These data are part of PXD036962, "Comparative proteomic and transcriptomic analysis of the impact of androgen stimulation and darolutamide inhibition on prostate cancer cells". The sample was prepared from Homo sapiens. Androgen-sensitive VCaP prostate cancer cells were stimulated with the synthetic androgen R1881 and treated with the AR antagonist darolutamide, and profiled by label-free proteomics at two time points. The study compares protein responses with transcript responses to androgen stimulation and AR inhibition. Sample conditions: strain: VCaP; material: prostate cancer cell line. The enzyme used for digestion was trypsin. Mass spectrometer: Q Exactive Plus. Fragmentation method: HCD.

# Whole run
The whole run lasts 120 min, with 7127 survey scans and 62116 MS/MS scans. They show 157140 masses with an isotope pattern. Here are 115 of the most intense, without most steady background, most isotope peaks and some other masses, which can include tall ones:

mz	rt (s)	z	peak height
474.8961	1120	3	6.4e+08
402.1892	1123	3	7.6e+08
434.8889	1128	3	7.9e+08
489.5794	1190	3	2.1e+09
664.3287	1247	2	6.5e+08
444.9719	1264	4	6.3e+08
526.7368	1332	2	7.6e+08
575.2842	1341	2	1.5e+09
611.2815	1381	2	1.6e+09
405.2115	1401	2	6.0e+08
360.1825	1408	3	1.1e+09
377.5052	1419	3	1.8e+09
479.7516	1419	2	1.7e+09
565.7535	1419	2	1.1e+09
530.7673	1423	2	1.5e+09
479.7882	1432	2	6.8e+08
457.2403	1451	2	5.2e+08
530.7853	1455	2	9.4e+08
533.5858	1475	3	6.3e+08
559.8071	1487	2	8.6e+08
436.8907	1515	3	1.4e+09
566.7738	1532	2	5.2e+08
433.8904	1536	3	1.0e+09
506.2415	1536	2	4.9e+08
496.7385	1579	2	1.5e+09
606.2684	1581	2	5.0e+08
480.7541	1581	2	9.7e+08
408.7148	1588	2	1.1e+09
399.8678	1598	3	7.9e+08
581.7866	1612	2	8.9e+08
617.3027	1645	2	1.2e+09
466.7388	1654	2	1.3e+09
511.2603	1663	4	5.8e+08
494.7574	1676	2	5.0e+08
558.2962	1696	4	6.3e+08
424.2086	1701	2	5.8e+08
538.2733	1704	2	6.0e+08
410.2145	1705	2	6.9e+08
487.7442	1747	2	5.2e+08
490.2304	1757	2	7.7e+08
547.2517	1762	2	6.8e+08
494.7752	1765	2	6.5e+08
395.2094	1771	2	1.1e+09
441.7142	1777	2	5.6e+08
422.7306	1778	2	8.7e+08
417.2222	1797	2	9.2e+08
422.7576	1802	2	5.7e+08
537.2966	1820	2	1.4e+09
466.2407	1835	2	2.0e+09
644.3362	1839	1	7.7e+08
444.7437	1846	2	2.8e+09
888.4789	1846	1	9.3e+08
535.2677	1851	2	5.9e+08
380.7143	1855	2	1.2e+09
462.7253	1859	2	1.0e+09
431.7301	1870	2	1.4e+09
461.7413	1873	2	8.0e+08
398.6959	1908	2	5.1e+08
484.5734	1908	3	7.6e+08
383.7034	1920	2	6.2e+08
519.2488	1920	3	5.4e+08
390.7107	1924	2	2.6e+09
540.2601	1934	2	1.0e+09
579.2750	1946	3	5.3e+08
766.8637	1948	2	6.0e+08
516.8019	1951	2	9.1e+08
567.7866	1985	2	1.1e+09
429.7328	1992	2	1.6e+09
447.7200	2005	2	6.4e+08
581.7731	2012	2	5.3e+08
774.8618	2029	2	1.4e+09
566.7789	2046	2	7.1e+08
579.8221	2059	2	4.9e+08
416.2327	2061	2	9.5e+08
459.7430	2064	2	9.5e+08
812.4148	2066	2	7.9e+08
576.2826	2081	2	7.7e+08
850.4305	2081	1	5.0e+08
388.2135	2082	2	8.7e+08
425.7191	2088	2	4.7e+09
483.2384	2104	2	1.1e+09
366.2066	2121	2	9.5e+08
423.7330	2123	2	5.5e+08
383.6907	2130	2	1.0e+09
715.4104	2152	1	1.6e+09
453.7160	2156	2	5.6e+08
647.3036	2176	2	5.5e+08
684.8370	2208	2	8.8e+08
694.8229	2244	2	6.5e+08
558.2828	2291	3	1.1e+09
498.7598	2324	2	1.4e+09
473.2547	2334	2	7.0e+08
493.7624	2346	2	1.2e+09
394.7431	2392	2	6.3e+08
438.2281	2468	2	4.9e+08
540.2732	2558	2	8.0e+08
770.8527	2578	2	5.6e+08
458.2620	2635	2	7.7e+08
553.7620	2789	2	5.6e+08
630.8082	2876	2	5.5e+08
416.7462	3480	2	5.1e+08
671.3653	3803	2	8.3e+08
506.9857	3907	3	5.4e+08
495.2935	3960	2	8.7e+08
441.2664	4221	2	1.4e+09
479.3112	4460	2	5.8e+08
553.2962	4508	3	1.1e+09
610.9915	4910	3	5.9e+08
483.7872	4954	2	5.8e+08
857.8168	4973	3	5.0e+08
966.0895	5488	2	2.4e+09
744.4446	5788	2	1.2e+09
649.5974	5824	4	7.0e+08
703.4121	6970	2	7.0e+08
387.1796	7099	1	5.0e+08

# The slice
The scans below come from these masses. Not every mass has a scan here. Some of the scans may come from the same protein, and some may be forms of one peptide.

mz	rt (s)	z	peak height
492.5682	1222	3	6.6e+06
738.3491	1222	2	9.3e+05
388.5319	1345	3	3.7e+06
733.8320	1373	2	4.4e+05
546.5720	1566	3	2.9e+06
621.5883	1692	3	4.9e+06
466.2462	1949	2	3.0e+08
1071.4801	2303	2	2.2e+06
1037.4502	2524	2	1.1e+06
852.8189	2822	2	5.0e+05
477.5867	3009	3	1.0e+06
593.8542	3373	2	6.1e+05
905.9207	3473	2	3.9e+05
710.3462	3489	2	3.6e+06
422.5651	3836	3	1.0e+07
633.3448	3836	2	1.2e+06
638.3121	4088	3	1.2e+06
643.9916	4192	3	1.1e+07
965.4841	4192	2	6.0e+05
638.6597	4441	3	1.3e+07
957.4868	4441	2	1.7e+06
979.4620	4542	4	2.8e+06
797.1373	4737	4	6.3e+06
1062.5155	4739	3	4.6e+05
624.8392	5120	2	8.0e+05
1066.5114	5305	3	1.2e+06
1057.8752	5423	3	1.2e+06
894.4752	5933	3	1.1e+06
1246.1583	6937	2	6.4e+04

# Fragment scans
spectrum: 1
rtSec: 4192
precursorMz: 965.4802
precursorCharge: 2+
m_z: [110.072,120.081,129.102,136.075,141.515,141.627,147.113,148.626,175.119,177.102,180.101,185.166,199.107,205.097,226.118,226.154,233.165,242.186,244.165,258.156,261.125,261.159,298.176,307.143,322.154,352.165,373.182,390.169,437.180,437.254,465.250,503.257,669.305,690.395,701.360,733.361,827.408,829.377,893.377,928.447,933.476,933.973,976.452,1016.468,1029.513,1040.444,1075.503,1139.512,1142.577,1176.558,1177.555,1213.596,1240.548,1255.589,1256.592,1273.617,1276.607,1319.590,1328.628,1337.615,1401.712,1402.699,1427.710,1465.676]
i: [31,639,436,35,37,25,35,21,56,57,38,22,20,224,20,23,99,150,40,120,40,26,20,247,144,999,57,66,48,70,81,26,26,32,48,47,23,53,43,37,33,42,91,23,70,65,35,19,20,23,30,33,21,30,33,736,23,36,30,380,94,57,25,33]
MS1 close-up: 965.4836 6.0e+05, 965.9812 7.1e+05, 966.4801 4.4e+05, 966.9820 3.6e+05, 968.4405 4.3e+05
Proposed sequence: GFFIKPTVFGGVQDDM[Oxidation]R (99%)
Source protein: Aldehyde dehydrogenase X, mitochondrial (ALDH1B1, P30837)
Ion assignments: b3 352.165 | y12-CH4SO 1273.617 | immonium F 120.081 | y12 1337.615 | b2 205.097 | int IK 242.186 | y2 322.154 | y2-CH4SO 258.156 | int FI-CO 233.165 | y13-CH4SO 1401.712 | y9-CH4SO 976.452 | b4 465.250 | a4 437.254 | y9 1040.444 | a2 177.102 | y3-CH4SO 373.182 | y1 175.119 | y8-CH4SO 829.377 | y3 437.180 | y13-CH4SO++ 701.360 | y13++ 733.361 | y8 893.377 | prec-CH4SO++ isotope 933.973 | y16-NH3++ 928.447 | y12-H2O 1319.590 | prec-CH4SO++ 933.476 | b6 690.395 | y11-CH4SO isotope 1177.555 | y12++ 669.305 | int FI 261.159 | int KP 226.154 | y11-CH4SO 1176.558 | int PTV 298.176 | int PT 199.107 | y10 1139.512

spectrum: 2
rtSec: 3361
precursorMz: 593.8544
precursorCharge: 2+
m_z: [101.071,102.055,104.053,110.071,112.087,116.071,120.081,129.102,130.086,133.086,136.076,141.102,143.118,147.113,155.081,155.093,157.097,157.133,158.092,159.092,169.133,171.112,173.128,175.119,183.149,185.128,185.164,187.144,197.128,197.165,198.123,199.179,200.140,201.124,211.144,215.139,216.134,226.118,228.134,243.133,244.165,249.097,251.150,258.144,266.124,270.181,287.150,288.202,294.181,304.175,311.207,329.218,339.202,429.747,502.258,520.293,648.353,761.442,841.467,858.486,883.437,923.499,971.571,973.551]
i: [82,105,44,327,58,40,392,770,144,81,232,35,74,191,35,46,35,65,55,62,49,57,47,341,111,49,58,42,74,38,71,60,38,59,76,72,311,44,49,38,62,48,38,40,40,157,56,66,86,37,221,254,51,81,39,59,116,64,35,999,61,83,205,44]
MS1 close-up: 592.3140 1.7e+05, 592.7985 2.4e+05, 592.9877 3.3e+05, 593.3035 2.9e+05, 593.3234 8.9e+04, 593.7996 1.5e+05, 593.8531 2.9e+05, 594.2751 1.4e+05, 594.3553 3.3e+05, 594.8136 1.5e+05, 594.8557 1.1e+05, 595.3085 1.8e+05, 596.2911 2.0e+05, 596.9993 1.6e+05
Proposed sequence: SKLPLQTIMR (99%)
Source protein: Protein HID1 (HID1, Q8IV36)
Ion assignments: y7 858.486 | y1 175.119 | b2 216.134 | b3 329.218 | b3-H2O 311.207 | y8 971.571 | b5++ 270.181 | y5 648.353 | int LP-CO 183.149 | immonium Q 101.071 | y7++ 429.747 | int LP 211.144 | int TI-H2O 197.128 | int TI 215.139 | b2-H2O 198.123 | y4 520.293 | immonium R-NH3 112.087 | y1-NH3 158.092 | int PLQ 339.202 | immonium M 104.053 | int TI-CO 187.144 | y7-NH3 841.467

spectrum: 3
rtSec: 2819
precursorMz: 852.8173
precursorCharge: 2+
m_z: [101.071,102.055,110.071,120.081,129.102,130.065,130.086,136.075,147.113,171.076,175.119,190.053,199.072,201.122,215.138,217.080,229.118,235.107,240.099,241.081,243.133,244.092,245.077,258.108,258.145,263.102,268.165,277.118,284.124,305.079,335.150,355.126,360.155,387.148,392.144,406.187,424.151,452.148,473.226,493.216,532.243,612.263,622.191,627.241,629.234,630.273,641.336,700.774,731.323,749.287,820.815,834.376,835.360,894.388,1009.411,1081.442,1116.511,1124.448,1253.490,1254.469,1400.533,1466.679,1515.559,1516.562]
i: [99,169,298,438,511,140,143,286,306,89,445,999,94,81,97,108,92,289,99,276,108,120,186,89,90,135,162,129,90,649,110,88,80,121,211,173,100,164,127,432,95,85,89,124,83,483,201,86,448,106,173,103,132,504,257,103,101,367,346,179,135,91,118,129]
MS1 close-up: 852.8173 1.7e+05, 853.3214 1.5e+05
Proposed sequence: [Acetyl]-M[Oxidation]DFEDDYTHSAC[Carbamidomethyl]R (99%)
Source protein: DBIRD complex subunit ZNF326 (ZNF326, Q5BKZ1)
Ion assignments: b1 190.053 | b2 305.079 | y7 894.388 | y5 630.273 | y6 731.323 | y1 175.119 | immonium F 120.081 | y4 493.216 | y9 1124.448 | y10 1253.490 | immonium H 110.071 | int DF-CO 235.107 | immonium Y 136.075 | b2-CH4SO 241.081 | y8 1009.411 | int DFE 392.144 | int ED 245.077 | prec-CH4SO++ 820.815 | y3 406.187 | immonium E 102.055 | b3 452.148 | int DF 263.102 | y11 1400.533 | y12 isotope 1516.562 | int FE 277.118 | y10++ 627.241 | y12 1515.559 | y2 335.150 | int ED-CO 217.080 | y12-H2O++ 749.287 | a3 424.151 | y11++ 700.774 | y5-H2O 612.263

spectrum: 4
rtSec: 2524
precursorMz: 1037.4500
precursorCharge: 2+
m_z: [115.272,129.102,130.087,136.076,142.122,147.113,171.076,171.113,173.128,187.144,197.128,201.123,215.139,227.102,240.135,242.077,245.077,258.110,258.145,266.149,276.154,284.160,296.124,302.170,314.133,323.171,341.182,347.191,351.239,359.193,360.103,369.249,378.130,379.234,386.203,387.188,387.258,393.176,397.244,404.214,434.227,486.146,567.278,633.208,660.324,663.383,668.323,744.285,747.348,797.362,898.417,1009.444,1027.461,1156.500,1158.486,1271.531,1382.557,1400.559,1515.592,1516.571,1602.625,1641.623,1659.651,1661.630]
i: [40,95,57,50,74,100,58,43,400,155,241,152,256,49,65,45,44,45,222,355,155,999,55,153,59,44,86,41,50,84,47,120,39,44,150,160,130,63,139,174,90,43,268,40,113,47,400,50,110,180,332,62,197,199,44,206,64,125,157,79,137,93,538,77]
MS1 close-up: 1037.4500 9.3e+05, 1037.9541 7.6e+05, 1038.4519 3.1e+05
Proposed sequence: LTSIGSDEDEETETYQEK (99%)
Source protein: Solute carrier family 12 member 6 (SLC12A6, Q9UHW9)
Ion assignments: b3-H2O 284.160 | y14 1659.651 | int SI-CO 173.128 | y5 668.323 | y7 898.417 | y4 567.278 | b2 215.139 | b2-H2O 197.128 | y2-H2O 258.145 | y10 1271.531 | y9 1156.500 | y8 1027.461 | y6 797.362 | y3 404.214 | y3-NH3 387.188 | y12 1515.592 | a2 187.144 | y2 276.154 | b3 302.170 | int SI 201.123 | y3-H2O 386.203 | b4-H2O 397.244 | y13 1602.625 | y11 1400.559 | y1 147.113 | y1-H2O 129.102 | y14-H2O 1641.623 | int TSIG 359.193 | y11-H2O 1382.557 | int TYQ 393.176 | y8-H2O 1009.444 | y1-NH3 130.087 | immonium Y 136.076 | int DED 360.103 | int QE 258.110 | b11-H2O 1158.486 | int DE 245.077 | int IG 171.113

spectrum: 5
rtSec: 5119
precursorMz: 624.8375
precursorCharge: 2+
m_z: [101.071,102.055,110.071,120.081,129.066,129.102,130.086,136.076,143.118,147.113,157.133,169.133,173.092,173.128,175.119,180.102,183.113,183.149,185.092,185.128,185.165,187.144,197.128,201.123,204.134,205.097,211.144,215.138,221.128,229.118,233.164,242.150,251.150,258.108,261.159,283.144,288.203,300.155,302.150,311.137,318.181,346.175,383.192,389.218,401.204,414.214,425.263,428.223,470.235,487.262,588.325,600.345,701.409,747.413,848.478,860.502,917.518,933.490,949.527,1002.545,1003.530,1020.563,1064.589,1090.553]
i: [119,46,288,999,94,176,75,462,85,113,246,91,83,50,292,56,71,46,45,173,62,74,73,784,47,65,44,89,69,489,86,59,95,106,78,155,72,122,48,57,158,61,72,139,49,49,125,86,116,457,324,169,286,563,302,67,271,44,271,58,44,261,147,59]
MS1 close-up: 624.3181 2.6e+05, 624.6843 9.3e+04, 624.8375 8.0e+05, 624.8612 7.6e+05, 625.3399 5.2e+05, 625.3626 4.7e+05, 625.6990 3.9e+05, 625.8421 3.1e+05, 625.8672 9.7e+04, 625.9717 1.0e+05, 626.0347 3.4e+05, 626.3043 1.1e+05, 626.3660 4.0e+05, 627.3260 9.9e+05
Proposed sequence: DLATFLYHLR (90%)
Source protein: Solute carrier family 12 member 6 (SLC12A6, Q9UHW9)
Ion assignments: immonium F 120.081 | a2 201.123 | b2 229.118 | immonium Y 136.076 | y4 588.325 | y6 848.478 | y1 175.119 | immonium H 110.071 | y5 701.409 | y7 949.527 | y8 1020.563 | int LA-CO 157.133 | int LA 185.128 | y3 425.263 | b3 300.155 | int HL 251.150 | int FL-CO 233.164 | int AT 173.092 | int FL 261.159 | b4-H2O 383.192 | y2 288.203 | y8-H2O 1002.545 | b4 401.204 | int LYH 414.214 | y8-NH3 1003.530

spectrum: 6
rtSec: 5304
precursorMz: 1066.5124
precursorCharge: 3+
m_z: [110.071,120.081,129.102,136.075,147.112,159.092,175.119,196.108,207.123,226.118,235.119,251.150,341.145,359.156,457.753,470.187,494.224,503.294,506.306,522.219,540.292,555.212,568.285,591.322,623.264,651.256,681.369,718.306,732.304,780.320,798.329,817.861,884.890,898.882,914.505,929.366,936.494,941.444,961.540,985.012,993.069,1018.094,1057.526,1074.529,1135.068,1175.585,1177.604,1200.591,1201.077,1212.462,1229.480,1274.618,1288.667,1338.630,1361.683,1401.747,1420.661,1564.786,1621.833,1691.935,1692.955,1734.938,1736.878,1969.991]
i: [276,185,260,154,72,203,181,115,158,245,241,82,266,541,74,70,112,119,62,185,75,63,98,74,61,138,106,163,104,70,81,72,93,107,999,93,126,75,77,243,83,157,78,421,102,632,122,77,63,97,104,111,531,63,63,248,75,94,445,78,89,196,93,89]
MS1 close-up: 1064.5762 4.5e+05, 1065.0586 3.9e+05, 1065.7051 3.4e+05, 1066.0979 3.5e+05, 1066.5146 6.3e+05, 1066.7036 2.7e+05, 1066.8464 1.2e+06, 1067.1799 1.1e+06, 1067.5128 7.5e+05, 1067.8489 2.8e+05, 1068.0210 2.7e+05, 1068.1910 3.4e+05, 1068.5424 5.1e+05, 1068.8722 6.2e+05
Proposed sequence: [Formyl]-SKDYEFMWNPHLGYILTC[Carbamidomethyl]PSNLGTGLR (85%)
Source protein: Creatine kinase B-type (CKB, P12277)
Ion assignments: y9 914.505 | y11 1175.585 | b3 359.156 | y12 1288.667 | y15 1621.833 | y10 1074.529 | immonium H 110.071 | b3-H2O 341.145 | y13 1401.747 | b2-H2O 226.118 | y18++ 985.012 | int PH 235.119 | immonium W 159.092 | y16 1734.938 | immonium F 120.081 | b4 522.219 | y1 175.119 | int PH-CO 207.123 | immonium Y 136.075 | b5 651.256 | y17++ 936.494 | y5 503.294 | a4 494.224 | b14++ 898.882 | int PHLGYI 681.369 | b11++ 732.304 | b9 1229.480 | y20++ 1135.068 | int PHLGY 568.285 | b9-NH3 1212.462 | y14 1564.786 | b7 929.366 | int HL 251.150 | b6 798.329 | y10-NH3 1057.526 | y21++ 1200.591 | y9++ 457.753 | b6-H2O 780.320 | y23++ 1338.630 | a5 623.264

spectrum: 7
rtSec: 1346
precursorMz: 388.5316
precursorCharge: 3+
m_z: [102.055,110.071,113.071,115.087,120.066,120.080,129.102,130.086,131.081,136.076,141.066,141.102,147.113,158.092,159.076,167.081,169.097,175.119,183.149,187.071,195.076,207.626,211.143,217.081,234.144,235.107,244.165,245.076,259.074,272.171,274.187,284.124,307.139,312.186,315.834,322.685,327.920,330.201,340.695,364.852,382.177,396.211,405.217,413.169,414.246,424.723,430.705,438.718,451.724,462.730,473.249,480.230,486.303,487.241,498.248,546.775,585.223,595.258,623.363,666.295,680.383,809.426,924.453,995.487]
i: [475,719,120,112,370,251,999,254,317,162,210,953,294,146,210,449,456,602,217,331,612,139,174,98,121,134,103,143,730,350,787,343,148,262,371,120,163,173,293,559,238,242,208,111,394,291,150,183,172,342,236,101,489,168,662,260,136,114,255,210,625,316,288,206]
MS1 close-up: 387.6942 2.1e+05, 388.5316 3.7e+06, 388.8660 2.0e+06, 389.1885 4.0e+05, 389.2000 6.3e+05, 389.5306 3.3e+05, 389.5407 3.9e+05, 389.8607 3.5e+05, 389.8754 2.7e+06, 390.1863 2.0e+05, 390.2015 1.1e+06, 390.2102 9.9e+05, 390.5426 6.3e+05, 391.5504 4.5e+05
Proposed sequence: APADEGHRPLT (99%)
Source protein: Small integral membrane protein 13 (SMIM13, P0DJ93)
Ion assignments: a2 141.102 | immonium H 110.071 | y9++ 498.248 | y6 680.383 | y10+++ 364.852 | y4 486.303 | y1-H2O 102.055 | b2 169.097 | y1 120.066 | int PAD 284.124 | y8++ 462.730 | y7 809.426 | y6++ 340.695 | y8 924.453 | y5++ 312.186 | y10++ 546.775 | y5 623.363 | y7-H2O++ 396.211 | y7++ 405.217 | y9 995.487 | y3 330.201 | int PADE 413.169 | int EGHR 480.230

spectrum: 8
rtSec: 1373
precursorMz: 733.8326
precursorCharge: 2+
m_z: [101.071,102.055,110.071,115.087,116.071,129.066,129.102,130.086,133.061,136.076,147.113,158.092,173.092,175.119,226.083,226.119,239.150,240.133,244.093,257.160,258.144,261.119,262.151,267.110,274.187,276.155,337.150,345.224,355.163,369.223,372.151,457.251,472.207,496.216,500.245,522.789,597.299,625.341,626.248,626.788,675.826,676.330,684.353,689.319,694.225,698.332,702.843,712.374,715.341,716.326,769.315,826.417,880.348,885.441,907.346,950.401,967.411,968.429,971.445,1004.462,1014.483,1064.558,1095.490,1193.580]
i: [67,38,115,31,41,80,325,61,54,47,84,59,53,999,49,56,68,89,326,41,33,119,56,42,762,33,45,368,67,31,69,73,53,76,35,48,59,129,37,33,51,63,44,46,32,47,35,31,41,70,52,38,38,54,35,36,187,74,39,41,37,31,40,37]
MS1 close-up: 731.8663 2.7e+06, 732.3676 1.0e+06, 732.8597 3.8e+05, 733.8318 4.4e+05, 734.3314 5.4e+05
Proposed sequence: GADQKPTSADC[Trioxidation]AVR (90%)
Source protein: SURP and G-patch domain-containing protein 2 (SUGP2, Q8IX01)
Ion assignments: y1 175.119 | y2 274.187 | y3 345.224 | b3 244.093 | y9 967.411 | b2 129.066 | y4 496.216 | b4 372.151 | a2 101.071 | y1-NH3 158.092 | b6 597.299 | y7 769.315 | b3-H2O 226.083 | y2-NH3 257.160 | b10 971.445 | b5 500.245

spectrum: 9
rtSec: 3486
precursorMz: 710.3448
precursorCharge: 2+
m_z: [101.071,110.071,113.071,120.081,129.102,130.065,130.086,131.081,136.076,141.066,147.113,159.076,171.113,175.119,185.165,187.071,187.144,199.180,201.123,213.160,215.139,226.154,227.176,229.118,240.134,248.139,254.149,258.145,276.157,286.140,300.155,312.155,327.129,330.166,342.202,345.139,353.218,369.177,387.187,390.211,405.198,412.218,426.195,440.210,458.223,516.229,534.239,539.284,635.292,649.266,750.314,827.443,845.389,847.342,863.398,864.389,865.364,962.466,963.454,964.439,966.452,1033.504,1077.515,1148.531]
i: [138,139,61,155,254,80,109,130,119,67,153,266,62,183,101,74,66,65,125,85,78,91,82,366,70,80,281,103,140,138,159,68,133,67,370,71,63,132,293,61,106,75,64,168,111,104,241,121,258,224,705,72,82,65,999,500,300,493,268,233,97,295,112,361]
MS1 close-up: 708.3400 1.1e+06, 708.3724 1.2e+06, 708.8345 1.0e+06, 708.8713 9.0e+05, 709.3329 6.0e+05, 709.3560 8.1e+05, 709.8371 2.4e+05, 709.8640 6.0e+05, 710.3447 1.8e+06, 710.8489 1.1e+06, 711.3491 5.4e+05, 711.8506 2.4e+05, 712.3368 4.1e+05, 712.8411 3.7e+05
Proposed sequence: GTLDAVLTDEEEK (99%)
Source protein: eEF1A lysine and N-terminal methyltransferase (METTL13, Q8N6R0)
Ion assignments: y7 863.398 | y6 750.314 | y8 962.466 | int LD 229.118 | y10 1148.531 | y9 1033.504 | b4 387.187 | b3-H2O 254.149 | b2 159.076 | y1-H2O 129.102 | y4 534.239 | y5 649.266 | b5-H2O 440.210 | int LDA 300.155 | y1 147.113 | y2 276.157 | int DAV 286.140 | b4-H2O 369.177 | a2 131.081 | int LD-CO 201.123 | b6-H2O 539.284 | b5 458.223 | y1-NH3 130.086 | y3 405.198 | y4-H2O 516.229 | y2-H2O 258.145 | int VL-CO 185.165 | int VL 213.160 | y7-H2O 845.389 | int TL 215.139 | int DA 187.071 | int TLD-H2O 312.155 | int TLD 330.166 | b2-H2O 141.066 | int TL-CO 187.144 | int AV 171.113

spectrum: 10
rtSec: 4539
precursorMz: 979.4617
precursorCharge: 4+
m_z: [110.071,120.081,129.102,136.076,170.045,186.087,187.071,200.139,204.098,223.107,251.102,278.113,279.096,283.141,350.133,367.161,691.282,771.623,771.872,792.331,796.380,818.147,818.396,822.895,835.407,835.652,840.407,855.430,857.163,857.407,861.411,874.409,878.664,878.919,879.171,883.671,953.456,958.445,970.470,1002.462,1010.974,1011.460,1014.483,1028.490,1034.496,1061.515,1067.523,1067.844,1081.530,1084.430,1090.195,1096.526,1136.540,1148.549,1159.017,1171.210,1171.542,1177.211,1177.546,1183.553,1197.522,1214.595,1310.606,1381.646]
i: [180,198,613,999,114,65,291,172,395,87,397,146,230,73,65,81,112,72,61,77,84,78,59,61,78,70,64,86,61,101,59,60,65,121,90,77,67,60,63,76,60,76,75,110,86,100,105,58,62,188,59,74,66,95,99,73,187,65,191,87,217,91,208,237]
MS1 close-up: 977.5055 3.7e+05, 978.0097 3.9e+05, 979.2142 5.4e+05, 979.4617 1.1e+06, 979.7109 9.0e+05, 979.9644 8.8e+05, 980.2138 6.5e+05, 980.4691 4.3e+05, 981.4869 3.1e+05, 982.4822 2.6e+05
Proposed sequence: DYFGAHTYELLAKPGQFIHTNWTGHGGTVSSSSYNA at M+1 (65%); or DYFGAHTYELLAKPGQFIHTN[Deamidated]WTGHGGTVSSSSYNA (10%); or DYFGAHTYELLAKPGQ[Deamidated]FIHTNWTGHGGTVSSSSYNA (5%)
Source protein: 6-phosphogluconate dehydrogenase, decarboxylating (PGD, P52209)
Ion assignments (first sequence): immonium Y 136.076 | a2 251.102 | y2 204.098 | y2-NH3 187.071 | b12 1381.646 | b2 279.096 | b10 1197.522 | b11 1310.606 | immonium F 120.081 | b9 1084.430 | immonium H 110.071 | int AK 200.139 | int YN 278.113 | b6 691.282 | y3 367.161 | b7 792.331 | int PGQ 283.141 | y2-H2O 186.087 | y3-NH3 350.133

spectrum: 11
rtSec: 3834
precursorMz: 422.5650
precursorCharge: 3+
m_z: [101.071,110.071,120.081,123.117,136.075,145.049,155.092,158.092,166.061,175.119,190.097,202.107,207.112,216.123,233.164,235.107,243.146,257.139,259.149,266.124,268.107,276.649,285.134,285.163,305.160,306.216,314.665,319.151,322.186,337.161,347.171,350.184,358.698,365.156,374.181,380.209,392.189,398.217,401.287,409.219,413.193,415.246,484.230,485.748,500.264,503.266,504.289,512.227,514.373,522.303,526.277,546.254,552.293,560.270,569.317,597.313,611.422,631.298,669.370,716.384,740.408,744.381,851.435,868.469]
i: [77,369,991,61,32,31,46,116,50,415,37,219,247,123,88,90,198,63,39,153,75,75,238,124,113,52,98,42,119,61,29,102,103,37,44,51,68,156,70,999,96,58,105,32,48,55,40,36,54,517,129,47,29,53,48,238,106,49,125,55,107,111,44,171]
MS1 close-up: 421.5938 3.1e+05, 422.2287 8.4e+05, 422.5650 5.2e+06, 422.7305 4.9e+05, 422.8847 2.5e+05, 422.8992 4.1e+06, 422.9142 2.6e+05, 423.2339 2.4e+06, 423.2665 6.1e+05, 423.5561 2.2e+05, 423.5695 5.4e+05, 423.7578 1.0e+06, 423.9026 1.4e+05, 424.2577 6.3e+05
Proposed sequence: LFHQAFISFR (99%)
Source protein: ATP-dependent RNA helicase SUPV3L1, mitochondrial (SUPV3L1, Q8IYB8)
Ion assignments: y3 409.219 | immonium F 120.081 | y4 522.303 | y1 175.119 | immonium H 110.071 | int SF-CO 207.112 | b5 597.313 | int FH 285.134 | b2-H2O 243.146 | y7 868.469 | b3 398.217 | int HQ 266.124 | b4 526.277 | y5 669.370 | y2 322.186 | y1-NH3 158.092 | y2-NH3 305.160 | b6 744.381 | y6 740.408 | int FHQA 484.230 | int FHQ 413.193 | int SF 235.107 | a2 233.164 | immonium Q 101.071 | y3-NH3 392.189 | int FH-CO 257.139 | int HQA 337.161 | a6 716.384 | y8++ 503.266 | b3-H2O 380.209 | a5 569.317 | y7-NH3 851.435 | y4-H2O 504.289 | int QAF 347.171

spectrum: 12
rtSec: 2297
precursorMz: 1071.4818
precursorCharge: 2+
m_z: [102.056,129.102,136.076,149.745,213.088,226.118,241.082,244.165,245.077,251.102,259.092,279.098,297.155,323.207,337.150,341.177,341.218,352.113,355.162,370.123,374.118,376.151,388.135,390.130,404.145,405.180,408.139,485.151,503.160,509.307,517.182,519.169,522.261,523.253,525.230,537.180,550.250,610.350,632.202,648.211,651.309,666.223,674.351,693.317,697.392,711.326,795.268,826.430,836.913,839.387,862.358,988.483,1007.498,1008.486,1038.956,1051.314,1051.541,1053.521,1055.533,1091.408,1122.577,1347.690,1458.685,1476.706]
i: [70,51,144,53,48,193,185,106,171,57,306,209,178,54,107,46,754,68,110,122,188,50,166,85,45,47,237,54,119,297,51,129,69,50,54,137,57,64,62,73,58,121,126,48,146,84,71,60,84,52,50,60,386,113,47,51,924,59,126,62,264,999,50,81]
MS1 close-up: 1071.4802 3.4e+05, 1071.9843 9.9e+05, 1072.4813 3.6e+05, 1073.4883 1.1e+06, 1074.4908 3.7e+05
Proposed sequence: YDEEEEPQAPQESTPAPPK (99%)
Source protein: ATP-dependent RNA helicase DDX39A (DDX39A, O00148)
Ion assignments: y13 1347.690 | y10 1051.541 | y3 341.218 | int EE 259.092 | y5 509.307 | y11 1122.577 | b3 408.139 | b2 279.098 | int PQ 226.118 | int DEE 374.118 | int EE-H2O 241.082 | int PQA 297.155 | int DE 245.077 | int EEE 388.135 | y7 697.392 | immonium Y 136.076 | b4 537.180 | b4-H2O 519.169 | y13++ 674.351 | int EEE-H2O 370.123 | b5 666.223 | int DEEE 503.160 | int EPQ 355.162 | int EPQ-H2O 337.150 | y2 244.165 | b3-H2O 390.130 | b5-H2O 648.211 | b6 795.268 | immonium E 102.056 | y6 610.350 | b9 1091.408 | y8 826.430 | int PQAPQE 651.309 | a2 251.102 | y3-H2O 323.207 | y1-H2O 129.102

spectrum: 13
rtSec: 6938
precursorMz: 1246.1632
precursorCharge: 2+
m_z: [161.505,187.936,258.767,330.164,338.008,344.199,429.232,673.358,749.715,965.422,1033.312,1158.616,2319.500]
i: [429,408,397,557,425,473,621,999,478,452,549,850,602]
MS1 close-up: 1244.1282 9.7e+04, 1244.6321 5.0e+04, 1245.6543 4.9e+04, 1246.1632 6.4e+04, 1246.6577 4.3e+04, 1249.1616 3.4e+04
Proposed sequence: DTLVMLVVDMSKPWTALDSLQK at M+1 (60%)
Source protein: Cytoplasmic dynein 1 light intermediate chain 1 (DYNC1LI1, Q9Y6G9), if the peptide is right
Ion assignments: b6 673.358 | y10 1158.616 | b4 429.232 | b3 330.164 | int LVM 344.199

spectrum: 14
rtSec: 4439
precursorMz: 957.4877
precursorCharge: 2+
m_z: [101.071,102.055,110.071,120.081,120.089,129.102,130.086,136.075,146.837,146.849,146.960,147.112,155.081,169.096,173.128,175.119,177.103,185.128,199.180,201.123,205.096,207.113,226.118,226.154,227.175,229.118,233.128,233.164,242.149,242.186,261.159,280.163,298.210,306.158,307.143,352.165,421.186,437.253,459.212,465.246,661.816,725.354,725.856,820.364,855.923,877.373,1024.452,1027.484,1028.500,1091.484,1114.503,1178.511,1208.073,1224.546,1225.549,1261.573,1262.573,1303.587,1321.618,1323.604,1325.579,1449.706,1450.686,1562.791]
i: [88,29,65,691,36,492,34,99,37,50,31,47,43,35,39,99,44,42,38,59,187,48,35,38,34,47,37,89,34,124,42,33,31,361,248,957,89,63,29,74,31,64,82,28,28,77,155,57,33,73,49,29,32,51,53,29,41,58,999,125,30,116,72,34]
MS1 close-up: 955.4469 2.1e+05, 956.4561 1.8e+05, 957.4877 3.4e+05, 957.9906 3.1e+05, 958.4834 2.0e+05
Against scan 1, this peptide measures about 15.98 Da lighter. Shared peaks include scan 1's b2, b3, b4 and y1. Moved by the same mass, divided by the ion's charge: that scan's y3 to 421.186, y8 to 877.373, y9 to 1024.452, y12 to 1321.618, y13++ to 725.354.
Proposed sequence: GFFIKPTVFGGVQDDMR (99%)
Source protein: Aldehyde dehydrogenase X, mitochondrial (ALDH1B1, P30837)
Ion assignments: y12 1321.618 | b3 352.165 | immonium F 120.081 | y2 306.158 | b2 205.096 | y9 1024.452 | int IK 242.186 | y13 1449.706 | y1 175.119 | int FI-CO 233.164 | y3 421.186 | immonium Q 101.071 | y13++ isotope 725.856 | y8 877.373 | b4 465.246 | y13++ 725.354 | b8-NH3++ 437.253 | int TV 201.123 | y12-H2O 1303.587 | y11 isotope 1225.549 | y11 1224.546 | a2 177.103 | int FI 261.159 | int TV-CO 173.128 | int KP 226.154 | y14 1562.791 | y7 820.364

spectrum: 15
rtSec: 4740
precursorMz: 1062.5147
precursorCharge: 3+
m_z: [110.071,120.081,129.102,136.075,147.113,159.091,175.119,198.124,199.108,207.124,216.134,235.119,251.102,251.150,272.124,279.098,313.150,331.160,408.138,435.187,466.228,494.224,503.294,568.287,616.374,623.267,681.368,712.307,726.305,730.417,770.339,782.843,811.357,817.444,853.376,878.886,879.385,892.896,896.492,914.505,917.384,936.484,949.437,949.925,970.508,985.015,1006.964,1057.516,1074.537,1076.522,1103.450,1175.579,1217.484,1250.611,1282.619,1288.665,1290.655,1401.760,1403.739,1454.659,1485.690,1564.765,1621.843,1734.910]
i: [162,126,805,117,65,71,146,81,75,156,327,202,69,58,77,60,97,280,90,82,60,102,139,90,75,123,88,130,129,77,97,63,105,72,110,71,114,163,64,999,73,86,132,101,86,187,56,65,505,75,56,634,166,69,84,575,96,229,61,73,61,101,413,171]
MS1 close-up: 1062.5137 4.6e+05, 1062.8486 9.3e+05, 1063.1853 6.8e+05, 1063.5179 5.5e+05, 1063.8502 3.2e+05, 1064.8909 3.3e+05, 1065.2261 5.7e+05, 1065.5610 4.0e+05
Against scan 6, this peptide measures about 11.99 Da lighter. The peaks in common include scan 6's y10, y11, y12, y13, y15, y16, y17++ and y18++. Shifted by that mass, divided by the ion's charge: scan 6's b7 to 917.384, b9 to 1217.484, b11++ to 726.305, b14++ to 892.896.
Proposed sequence: SKDYEFM[Oxidation]WNPHLGYILTC[Carbamidomethyl]PSNLGTGLR (99%)
Source protein: Creatine kinase B-type (CKB, P12277)
Ion assignments: y9 914.505 | y11 1175.579 | y12 1288.665 | y10 1074.537 | y15 1621.843 | b2 216.134 | b3 331.160 | y13 1401.760 | int PH 235.119 | y18++ 985.015 | y16 1734.910 | b9 1217.484 | b14++ 892.896 | immonium H 110.071 | int PH-CO 207.124 | y1 175.119 | y5 503.294 | b15++ 949.437 | b11++ 726.305 | immonium F 120.081 | b5 623.267 | immonium Y 136.075 | b7-CH4SO 853.376 | b13++ 811.357 | b4 494.224 | b3-H2O 313.150 | b6 770.339 | int PHLGY 568.287 | int DYE 408.138 | int PHLGYI 681.368 | y17++ 936.484 | b2-H2O 198.124 | y7 730.417 | b2-NH3 199.108 | y6 616.374 | b7 917.384 | y8 817.444 | immonium W 159.091 | int DY-CO 251.102 | y10-NH3 1057.516 | y9-H2O 896.492 | b12++ 782.843 | y25++ 1485.690 | int DY 279.098 | a4 466.228 | int HL 251.150 | b8 1103.450

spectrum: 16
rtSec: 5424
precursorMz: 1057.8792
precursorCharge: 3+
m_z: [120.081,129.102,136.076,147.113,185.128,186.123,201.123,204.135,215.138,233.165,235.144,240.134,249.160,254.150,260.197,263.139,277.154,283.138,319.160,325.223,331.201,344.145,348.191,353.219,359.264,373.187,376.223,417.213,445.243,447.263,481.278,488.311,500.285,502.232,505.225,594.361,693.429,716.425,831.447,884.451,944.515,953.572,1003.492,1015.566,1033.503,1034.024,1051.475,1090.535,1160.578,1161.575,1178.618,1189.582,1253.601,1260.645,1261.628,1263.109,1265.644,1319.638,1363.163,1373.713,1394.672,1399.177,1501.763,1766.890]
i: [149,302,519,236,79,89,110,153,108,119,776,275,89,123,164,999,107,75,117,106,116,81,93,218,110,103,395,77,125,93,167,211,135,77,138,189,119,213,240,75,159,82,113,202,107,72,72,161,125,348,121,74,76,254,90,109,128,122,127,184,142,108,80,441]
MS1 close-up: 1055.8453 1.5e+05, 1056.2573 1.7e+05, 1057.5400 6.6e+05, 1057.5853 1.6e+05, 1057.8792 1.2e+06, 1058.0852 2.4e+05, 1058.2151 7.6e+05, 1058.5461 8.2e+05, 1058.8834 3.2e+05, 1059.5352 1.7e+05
Proposed sequence: VYLASLETLDN[Deamidated]GKPFQESYALDLDEVIK (98%)
Source protein: Aldehyde dehydrogenase X, mitochondrial (ALDH1B1, P30837)
Ion assignments: b2 263.139 | a2 235.144 | immonium Y 136.076 | y15 1766.890 | b3 376.223 | y1-H2O 129.102 | y7 831.447 | y1 147.113 | y6 716.425 | y4 488.311 | y9 1015.566 | y2 260.197 | y8 944.515 | immonium F 120.081 | y11 1265.644 | y24++ 1363.163 | y23++ 1319.638 | y10 1178.618 | int SL 201.123 | y3 359.264 | y22++ 1263.109 | int TL 215.138 | int YL 277.154 | int PFQ 373.187 | int YLA 348.191 | b4 447.263 | int YL-CO 249.160 | int GK 186.123 | int LDN[Deamidated] 344.145 | int LA 185.128 | int PFQE 502.232 | y21-H2O++ 1189.582 | y18++ 1034.024

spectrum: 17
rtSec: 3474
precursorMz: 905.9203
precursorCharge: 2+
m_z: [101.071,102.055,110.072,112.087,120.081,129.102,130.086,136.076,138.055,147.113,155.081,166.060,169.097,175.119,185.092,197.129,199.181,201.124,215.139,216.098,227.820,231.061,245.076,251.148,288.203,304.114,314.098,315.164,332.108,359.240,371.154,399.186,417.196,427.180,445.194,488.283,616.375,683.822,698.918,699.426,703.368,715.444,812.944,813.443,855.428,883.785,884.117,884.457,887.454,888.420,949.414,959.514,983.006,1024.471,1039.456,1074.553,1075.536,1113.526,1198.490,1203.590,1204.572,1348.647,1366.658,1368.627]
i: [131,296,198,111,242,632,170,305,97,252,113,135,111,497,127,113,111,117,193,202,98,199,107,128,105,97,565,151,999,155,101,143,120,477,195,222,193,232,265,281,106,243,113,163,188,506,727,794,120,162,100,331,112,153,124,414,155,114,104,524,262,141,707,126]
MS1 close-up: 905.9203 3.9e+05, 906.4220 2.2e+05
Proposed sequence: DDTIYEDEDVKEAIR (99%)
Source protein: Cytochrome b-c1 complex subunit 7 (UQCRB, P14927)
Ion assignments: b3 332.108 | y11 1366.658 | b3-H2O 314.098 | y10 1203.590 | y1 175.119 | b4-H2O 427.180 | y9 1074.553 | y8 959.514 | immonium Y 136.076 | immonium E 102.055 | y6 715.444 | y11++ 683.822 | y4 488.283 | b2 231.061 | b4 445.194 | int TI 215.139 | y5 616.375 | y7-NH3 813.443 | y3 359.240 | y11-H2O 1348.647 | a4 417.196 | int TI-H2O 197.129 | immonium R-NH3 112.087 | int ED 245.076 | y2 288.203 | a3 304.114

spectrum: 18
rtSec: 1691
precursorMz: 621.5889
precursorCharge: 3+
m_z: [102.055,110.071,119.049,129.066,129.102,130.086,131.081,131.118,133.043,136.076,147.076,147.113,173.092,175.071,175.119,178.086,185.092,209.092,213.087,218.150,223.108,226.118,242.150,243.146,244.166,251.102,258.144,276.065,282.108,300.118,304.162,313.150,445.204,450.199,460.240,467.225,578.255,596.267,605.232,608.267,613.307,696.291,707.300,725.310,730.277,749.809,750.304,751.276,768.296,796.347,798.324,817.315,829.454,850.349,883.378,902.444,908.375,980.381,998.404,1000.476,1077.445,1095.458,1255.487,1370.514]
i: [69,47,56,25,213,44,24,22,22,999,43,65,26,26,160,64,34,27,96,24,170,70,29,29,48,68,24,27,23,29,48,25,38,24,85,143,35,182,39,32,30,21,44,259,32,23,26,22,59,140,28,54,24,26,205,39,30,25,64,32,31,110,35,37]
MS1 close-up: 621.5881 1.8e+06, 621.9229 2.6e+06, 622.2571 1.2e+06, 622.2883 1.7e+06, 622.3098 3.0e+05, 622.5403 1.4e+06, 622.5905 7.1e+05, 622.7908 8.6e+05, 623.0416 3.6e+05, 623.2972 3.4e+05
Proposed sequence: YSNKDC[Carbamidomethyl]PDSAEEYER (99%)
Source protein: Cytoplasmic FMR1-interacting protein 1 (CYFIP1, Q7L576)
Ion assignments: immonium Y 136.076 | y5 725.310 | y7 883.378 | y4 596.267 | a2 223.108 | y1 175.119 | y3 467.225 | y6 796.347 | y9 1095.458 | int PD 213.087 | immonium E 102.055 | b2 251.102 | y8 998.404 | b6 768.296 | y2 304.162 | y5-H2O 707.300 | int SNKD 445.204 | y11 1370.514 | y10 1255.487 | y4-H2O 578.255 | int PD-CO 185.092 | b5 608.267 | y9-H2O 1077.445 | int PDS 300.118 | int NK 243.146 | y13-NH3++ 798.324 | int DC[Carbamidomethyl] 276.065 | y12++ isotope 750.304 | y14++ 850.349 | b8 980.381 | y3-NH3 450.199 | int PDS-H2O 282.108 | y12++ 749.809 | immonium C(cam) 133.043 | b6-NH3 751.276

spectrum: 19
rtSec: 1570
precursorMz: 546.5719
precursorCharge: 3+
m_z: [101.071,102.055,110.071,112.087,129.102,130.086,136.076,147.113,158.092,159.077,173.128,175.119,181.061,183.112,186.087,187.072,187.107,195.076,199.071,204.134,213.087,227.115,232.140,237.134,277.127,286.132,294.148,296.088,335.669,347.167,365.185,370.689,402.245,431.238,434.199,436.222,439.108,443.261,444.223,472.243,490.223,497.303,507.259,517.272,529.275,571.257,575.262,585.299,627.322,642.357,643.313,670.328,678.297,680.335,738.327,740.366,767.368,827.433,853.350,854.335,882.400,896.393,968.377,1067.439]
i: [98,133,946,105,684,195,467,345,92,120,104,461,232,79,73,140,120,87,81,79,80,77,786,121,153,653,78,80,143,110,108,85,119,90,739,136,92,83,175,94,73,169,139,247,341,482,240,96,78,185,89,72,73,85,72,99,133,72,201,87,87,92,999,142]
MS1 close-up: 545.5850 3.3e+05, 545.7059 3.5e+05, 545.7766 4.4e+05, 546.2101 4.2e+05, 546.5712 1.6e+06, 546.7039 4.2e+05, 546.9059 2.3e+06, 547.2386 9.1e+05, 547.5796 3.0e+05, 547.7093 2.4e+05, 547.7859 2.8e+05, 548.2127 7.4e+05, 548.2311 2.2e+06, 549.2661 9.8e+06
Proposed sequence: SRAEMYDDVHSDGR (99%)
Source protein: SURP and G-patch domain-containing protein 2 (SUGP2, Q8IX01)
Ion assignments: b8 968.377 | immonium H 110.071 | y2 232.140 | y4 434.199 | y5++ 286.132 | y5 571.257 | immonium Y 136.076 | y1 175.119 | b5 575.262 | b7 853.350 | b4 444.223 | y5-H2O++ 277.127 | y6++ 335.669 | b9 1067.439 | immonium E 102.055 | int VH 237.134 | y3 347.167 | immonium R-NH3 112.087 | b3++ 158.092 | b2-NH3 227.115 | y6 670.328 | b6 738.327

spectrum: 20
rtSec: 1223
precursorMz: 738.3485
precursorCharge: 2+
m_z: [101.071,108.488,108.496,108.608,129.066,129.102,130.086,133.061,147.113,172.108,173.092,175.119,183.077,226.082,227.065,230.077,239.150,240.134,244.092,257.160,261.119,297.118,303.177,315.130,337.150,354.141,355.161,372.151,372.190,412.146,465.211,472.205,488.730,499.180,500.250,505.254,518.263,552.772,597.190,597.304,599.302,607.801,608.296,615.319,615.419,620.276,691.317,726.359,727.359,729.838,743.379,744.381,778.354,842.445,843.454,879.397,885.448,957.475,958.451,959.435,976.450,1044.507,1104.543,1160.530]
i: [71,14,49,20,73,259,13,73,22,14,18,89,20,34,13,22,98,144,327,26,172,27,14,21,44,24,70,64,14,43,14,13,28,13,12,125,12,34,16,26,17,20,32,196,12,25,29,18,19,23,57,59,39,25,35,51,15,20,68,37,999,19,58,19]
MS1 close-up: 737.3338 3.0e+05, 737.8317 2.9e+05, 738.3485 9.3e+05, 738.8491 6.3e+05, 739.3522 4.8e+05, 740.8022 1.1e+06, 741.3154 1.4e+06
Against scan 8, this peptide measures about 9.03 Da heavier. Shared peaks include that scan's b2, b3, b4, b5, b6 and y1. Shifted by that mass: that scan's y4 to 505.254, y7 to 778.354, y9 to 976.450.
Proposed sequence: GADQKPTSADC[Carbamidomethyl]AVR (99%)
Source protein: SURP and G-patch domain-containing protein 2 (SUGP2, Q8IX01)
Ion assignments: y9 976.450 | b3 244.092 | y4 505.254 | y1 175.119 | b2 129.066 | a2 101.071 | b4 372.151 | y10 1104.543 | y8 879.397 | y7 778.354 | y10++ 552.772 | b3-H2O 226.082 | y11-NH3++ 608.296 | y6 691.317 | y9++ 488.730 | b6 597.304 | y2-NH3 257.160 | y5 620.276 | b4-H2O 354.141 | prec-NH3++ 729.838 | int ADQ 315.130 | y11-H2O++ 607.801 | int DQK 372.190 | int PTSAD 472.205 | b5 500.250

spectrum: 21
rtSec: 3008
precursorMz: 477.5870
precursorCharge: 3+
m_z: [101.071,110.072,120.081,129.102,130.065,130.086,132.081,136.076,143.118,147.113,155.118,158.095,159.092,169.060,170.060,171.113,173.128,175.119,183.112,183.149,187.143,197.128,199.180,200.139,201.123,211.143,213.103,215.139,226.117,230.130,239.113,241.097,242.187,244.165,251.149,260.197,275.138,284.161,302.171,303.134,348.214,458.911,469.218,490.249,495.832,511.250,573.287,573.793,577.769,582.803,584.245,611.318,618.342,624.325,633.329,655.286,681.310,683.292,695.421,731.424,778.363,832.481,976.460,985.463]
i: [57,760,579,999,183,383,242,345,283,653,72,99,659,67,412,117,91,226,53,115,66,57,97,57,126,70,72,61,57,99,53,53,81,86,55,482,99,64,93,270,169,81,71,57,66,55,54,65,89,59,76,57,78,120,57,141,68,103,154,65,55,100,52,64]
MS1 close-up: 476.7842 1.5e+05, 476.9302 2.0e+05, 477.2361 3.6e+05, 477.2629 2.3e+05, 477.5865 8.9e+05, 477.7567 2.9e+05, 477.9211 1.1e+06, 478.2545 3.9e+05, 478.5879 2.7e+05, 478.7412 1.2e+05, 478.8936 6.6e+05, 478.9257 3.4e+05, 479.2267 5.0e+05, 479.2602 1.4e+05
Proposed sequence: WAGFHTIKDDIK (99%)
Source protein: SURP and G-patch domain-containing protein 2 (SUGP2, Q8IX01)
Ion assignments: y1-H2O 129.102 | immonium H 110.072 | immonium W 159.092 | y1 147.113 | immonium F 120.081 | y2 260.197 | y1-NH3 130.086 | y7 832.481 | a2 230.130 | b10-NH3++ 577.769 | y2-H2O 242.187 | y5 618.342 | y6 731.424 | y4 490.249

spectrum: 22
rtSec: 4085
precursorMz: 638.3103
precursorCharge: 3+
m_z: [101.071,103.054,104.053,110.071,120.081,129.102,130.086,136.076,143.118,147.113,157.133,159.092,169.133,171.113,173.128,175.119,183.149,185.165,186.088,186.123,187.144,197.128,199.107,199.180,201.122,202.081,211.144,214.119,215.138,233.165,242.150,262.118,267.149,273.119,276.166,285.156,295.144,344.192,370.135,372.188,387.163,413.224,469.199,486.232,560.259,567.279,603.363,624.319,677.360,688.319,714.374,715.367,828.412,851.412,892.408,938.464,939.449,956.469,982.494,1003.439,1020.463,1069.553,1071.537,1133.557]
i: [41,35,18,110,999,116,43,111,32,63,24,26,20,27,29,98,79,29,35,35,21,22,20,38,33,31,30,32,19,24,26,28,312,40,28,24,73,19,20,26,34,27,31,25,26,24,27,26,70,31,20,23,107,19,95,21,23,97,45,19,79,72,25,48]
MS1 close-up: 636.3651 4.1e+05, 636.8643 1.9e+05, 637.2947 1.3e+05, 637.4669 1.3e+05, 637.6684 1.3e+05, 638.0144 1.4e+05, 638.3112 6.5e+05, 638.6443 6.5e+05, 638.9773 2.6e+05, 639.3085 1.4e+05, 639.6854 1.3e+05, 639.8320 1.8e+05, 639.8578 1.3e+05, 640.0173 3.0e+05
Proposed sequence: FFNSANVLQGFQM[Oxidation]HTR (99%)
Source protein: MAP kinase-activating death domain protein (MADD, Q8WXG6)
Ion assignments: immonium F 120.081 | a2 267.149 | immonium H 110.071 | y7-CH4SO 828.412 | y1 175.119 | y8-CH4SO 956.469 | y7 892.408 | y8 1020.463 | b2 295.144 | y9-CH4SO 1069.553 | y9 1133.557 | immonium Q 101.071 | int NSA 273.119 | int AN 186.088 | int NV-CO 186.123 | int NSAN 387.163 | int NV 214.119 | int NS 202.081 | y5 688.319 | y2 276.166 | int FN 262.118 | y3 413.224 | y5-CH4SO 624.319 | int LQ 242.150 | y4 560.259 | int SANV 372.188 | y9++ 567.279 | int ANV 285.156 | y8-NH3 1003.439 | immonium M 104.053

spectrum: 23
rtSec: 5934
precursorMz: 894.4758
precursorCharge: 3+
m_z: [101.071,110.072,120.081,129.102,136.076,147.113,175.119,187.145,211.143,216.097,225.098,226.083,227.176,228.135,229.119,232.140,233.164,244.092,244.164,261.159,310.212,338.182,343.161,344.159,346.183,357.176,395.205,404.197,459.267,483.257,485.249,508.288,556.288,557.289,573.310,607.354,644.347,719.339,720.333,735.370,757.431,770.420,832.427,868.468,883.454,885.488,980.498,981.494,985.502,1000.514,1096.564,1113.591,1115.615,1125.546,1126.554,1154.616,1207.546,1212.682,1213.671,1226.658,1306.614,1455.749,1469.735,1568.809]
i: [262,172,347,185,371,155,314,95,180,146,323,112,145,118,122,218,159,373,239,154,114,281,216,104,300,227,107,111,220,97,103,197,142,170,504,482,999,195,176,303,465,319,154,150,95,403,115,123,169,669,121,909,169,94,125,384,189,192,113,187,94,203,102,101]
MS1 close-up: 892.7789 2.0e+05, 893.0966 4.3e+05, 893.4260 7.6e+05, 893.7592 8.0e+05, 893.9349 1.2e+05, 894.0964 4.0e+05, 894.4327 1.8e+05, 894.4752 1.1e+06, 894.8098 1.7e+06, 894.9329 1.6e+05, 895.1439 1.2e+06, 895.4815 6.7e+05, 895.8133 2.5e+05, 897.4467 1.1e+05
Proposed sequence: SHIGLVYSQQINEVLDQLANLNGR (99%)
Source protein: MAP kinase-activating death domain protein (MADD, Q8WXG6)
Ion assignments: y6 644.347 | y9 1000.514 | y5 573.310 | b6 607.354 | y7 757.431 | y8 885.488 | int NE 244.092 | immonium Y 136.076 | b2 225.098 | b7 770.420 | y1 175.119 | b13++ 735.370 | y3 346.183 | b3 338.182 | immonium Q 101.071 | int INE 357.176 | y4 459.267 | y2 232.140 | int NEV 343.161 | y13 1455.749 | b5 508.288 | b11 1226.658 | immonium H 110.072 | b10++ 557.289 | b9 985.502 | y8-NH3 868.468 | int SQ 216.097 | y5-NH3 556.288 | int EV 229.119 | int IN 228.135 | int NE-H2O 226.083 | b4 395.205 | int SQQ 344.159 | b13 1469.735 | b14 1568.809

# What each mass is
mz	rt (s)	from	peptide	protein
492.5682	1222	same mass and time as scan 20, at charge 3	GADQKPTSADC[Carbamidomethyl]AVR	SUGP2
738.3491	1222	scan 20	GADQKPTSADC[Carbamidomethyl]AVR	SUGP2
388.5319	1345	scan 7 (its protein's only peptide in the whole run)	APADEGHRPLT	SMIM13 (rests on one peptide)
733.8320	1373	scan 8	GADQKPTSADC[Trioxidation]AVR	SUGP2
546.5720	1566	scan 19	SRAEMYDDVHSDGR	SUGP2
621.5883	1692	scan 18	YSNKDC[Carbamidomethyl]PDSAEEYER	CYFIP1
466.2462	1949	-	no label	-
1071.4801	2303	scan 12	YDEEEEPQAPQESTPAPPK	DDX39A
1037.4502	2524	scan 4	LTSIGSDEDEETETYQEK	SLC12A6
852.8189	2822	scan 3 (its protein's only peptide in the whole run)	[Acetyl]-M[Oxidation]DFEDDYTHSAC[Carbamidomethyl]R	ZNF326 (rests on one peptide)
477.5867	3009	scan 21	WAGFHTIKDDIK	SUGP2
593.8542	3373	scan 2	SKLPLQTIMR	HID1
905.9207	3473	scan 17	DDTIYEDEDVKEAIR	UQCRB
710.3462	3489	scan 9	GTLDAVLTDEEEK	METTL13
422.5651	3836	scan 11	LFHQAFISFR	SUPV3L1
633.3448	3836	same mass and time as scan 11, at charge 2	LFHQAFISFR	SUPV3L1
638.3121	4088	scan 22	FFNSANVLQGFQM[Oxidation]HTR	MADD
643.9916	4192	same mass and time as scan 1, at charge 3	GFFIKPTVFGGVQDDM[Oxidation]R	ALDH1B1
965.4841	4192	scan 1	GFFIKPTVFGGVQDDM[Oxidation]R	ALDH1B1
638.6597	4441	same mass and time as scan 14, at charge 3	GFFIKPTVFGGVQDDMR	ALDH1B1
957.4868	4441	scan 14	GFFIKPTVFGGVQDDMR	ALDH1B1
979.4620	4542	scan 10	DYFGAHTYELLAKPGQFIHTNWTGHGGTVSSSSYNA at M+1 (modification uncertain)	PGD
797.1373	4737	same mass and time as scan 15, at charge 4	SKDYEFM[Oxidation]WNPHLGYILTC[Carbamidomethyl]PSNLGTGLR	CKB
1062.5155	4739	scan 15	SKDYEFM[Oxidation]WNPHLGYILTC[Carbamidomethyl]PSNLGTGLR	CKB
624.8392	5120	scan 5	DLATFLYHLR	SLC12A6
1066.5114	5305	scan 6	[Formyl]-SKDYEFMWNPHLGYILTC[Carbamidomethyl]PSNLGTGLR	CKB
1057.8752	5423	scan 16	VYLASLETLDN[Deamidated]GKPFQESYALDLDEVIK	ALDH1B1
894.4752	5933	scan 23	SHIGLVYSQQINEVLDQLANLNGR	MADD
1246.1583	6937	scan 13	DTLVMLVVDMSKPWTALDSLQK at M+1 (uncertain)	DYNC1LI1, if the peptide is right

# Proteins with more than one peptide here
- Scans 1, 14 and 16: 2 peptides of Aldehyde dehydrogenase X, mitochondrial (ALDH1B1, P30837). These scans cover residues 117-144 and 395-411 of its 517 residues.
- Scans 4 and 5: 2 peptides of Solute carrier family 12 member 6 (SLC12A6, Q9UHW9). These scans cover residues 959-968 and 1027-1044 of its 1150 residues.
- Scans 8, 19, 20 and 21: 3 peptides of SURP and G-patch domain-containing protein 2 (SUGP2, Q8IX01). These scans cover residues 49-62, 335-346 and 646-659 of its 1082 residues.
- Scans 22 and 23: 2 peptides of MAP kinase-activating death domain protein (MADD, Q8WXG6). These scans cover residues 496-511 and 1403-1426 of its 1647 residues.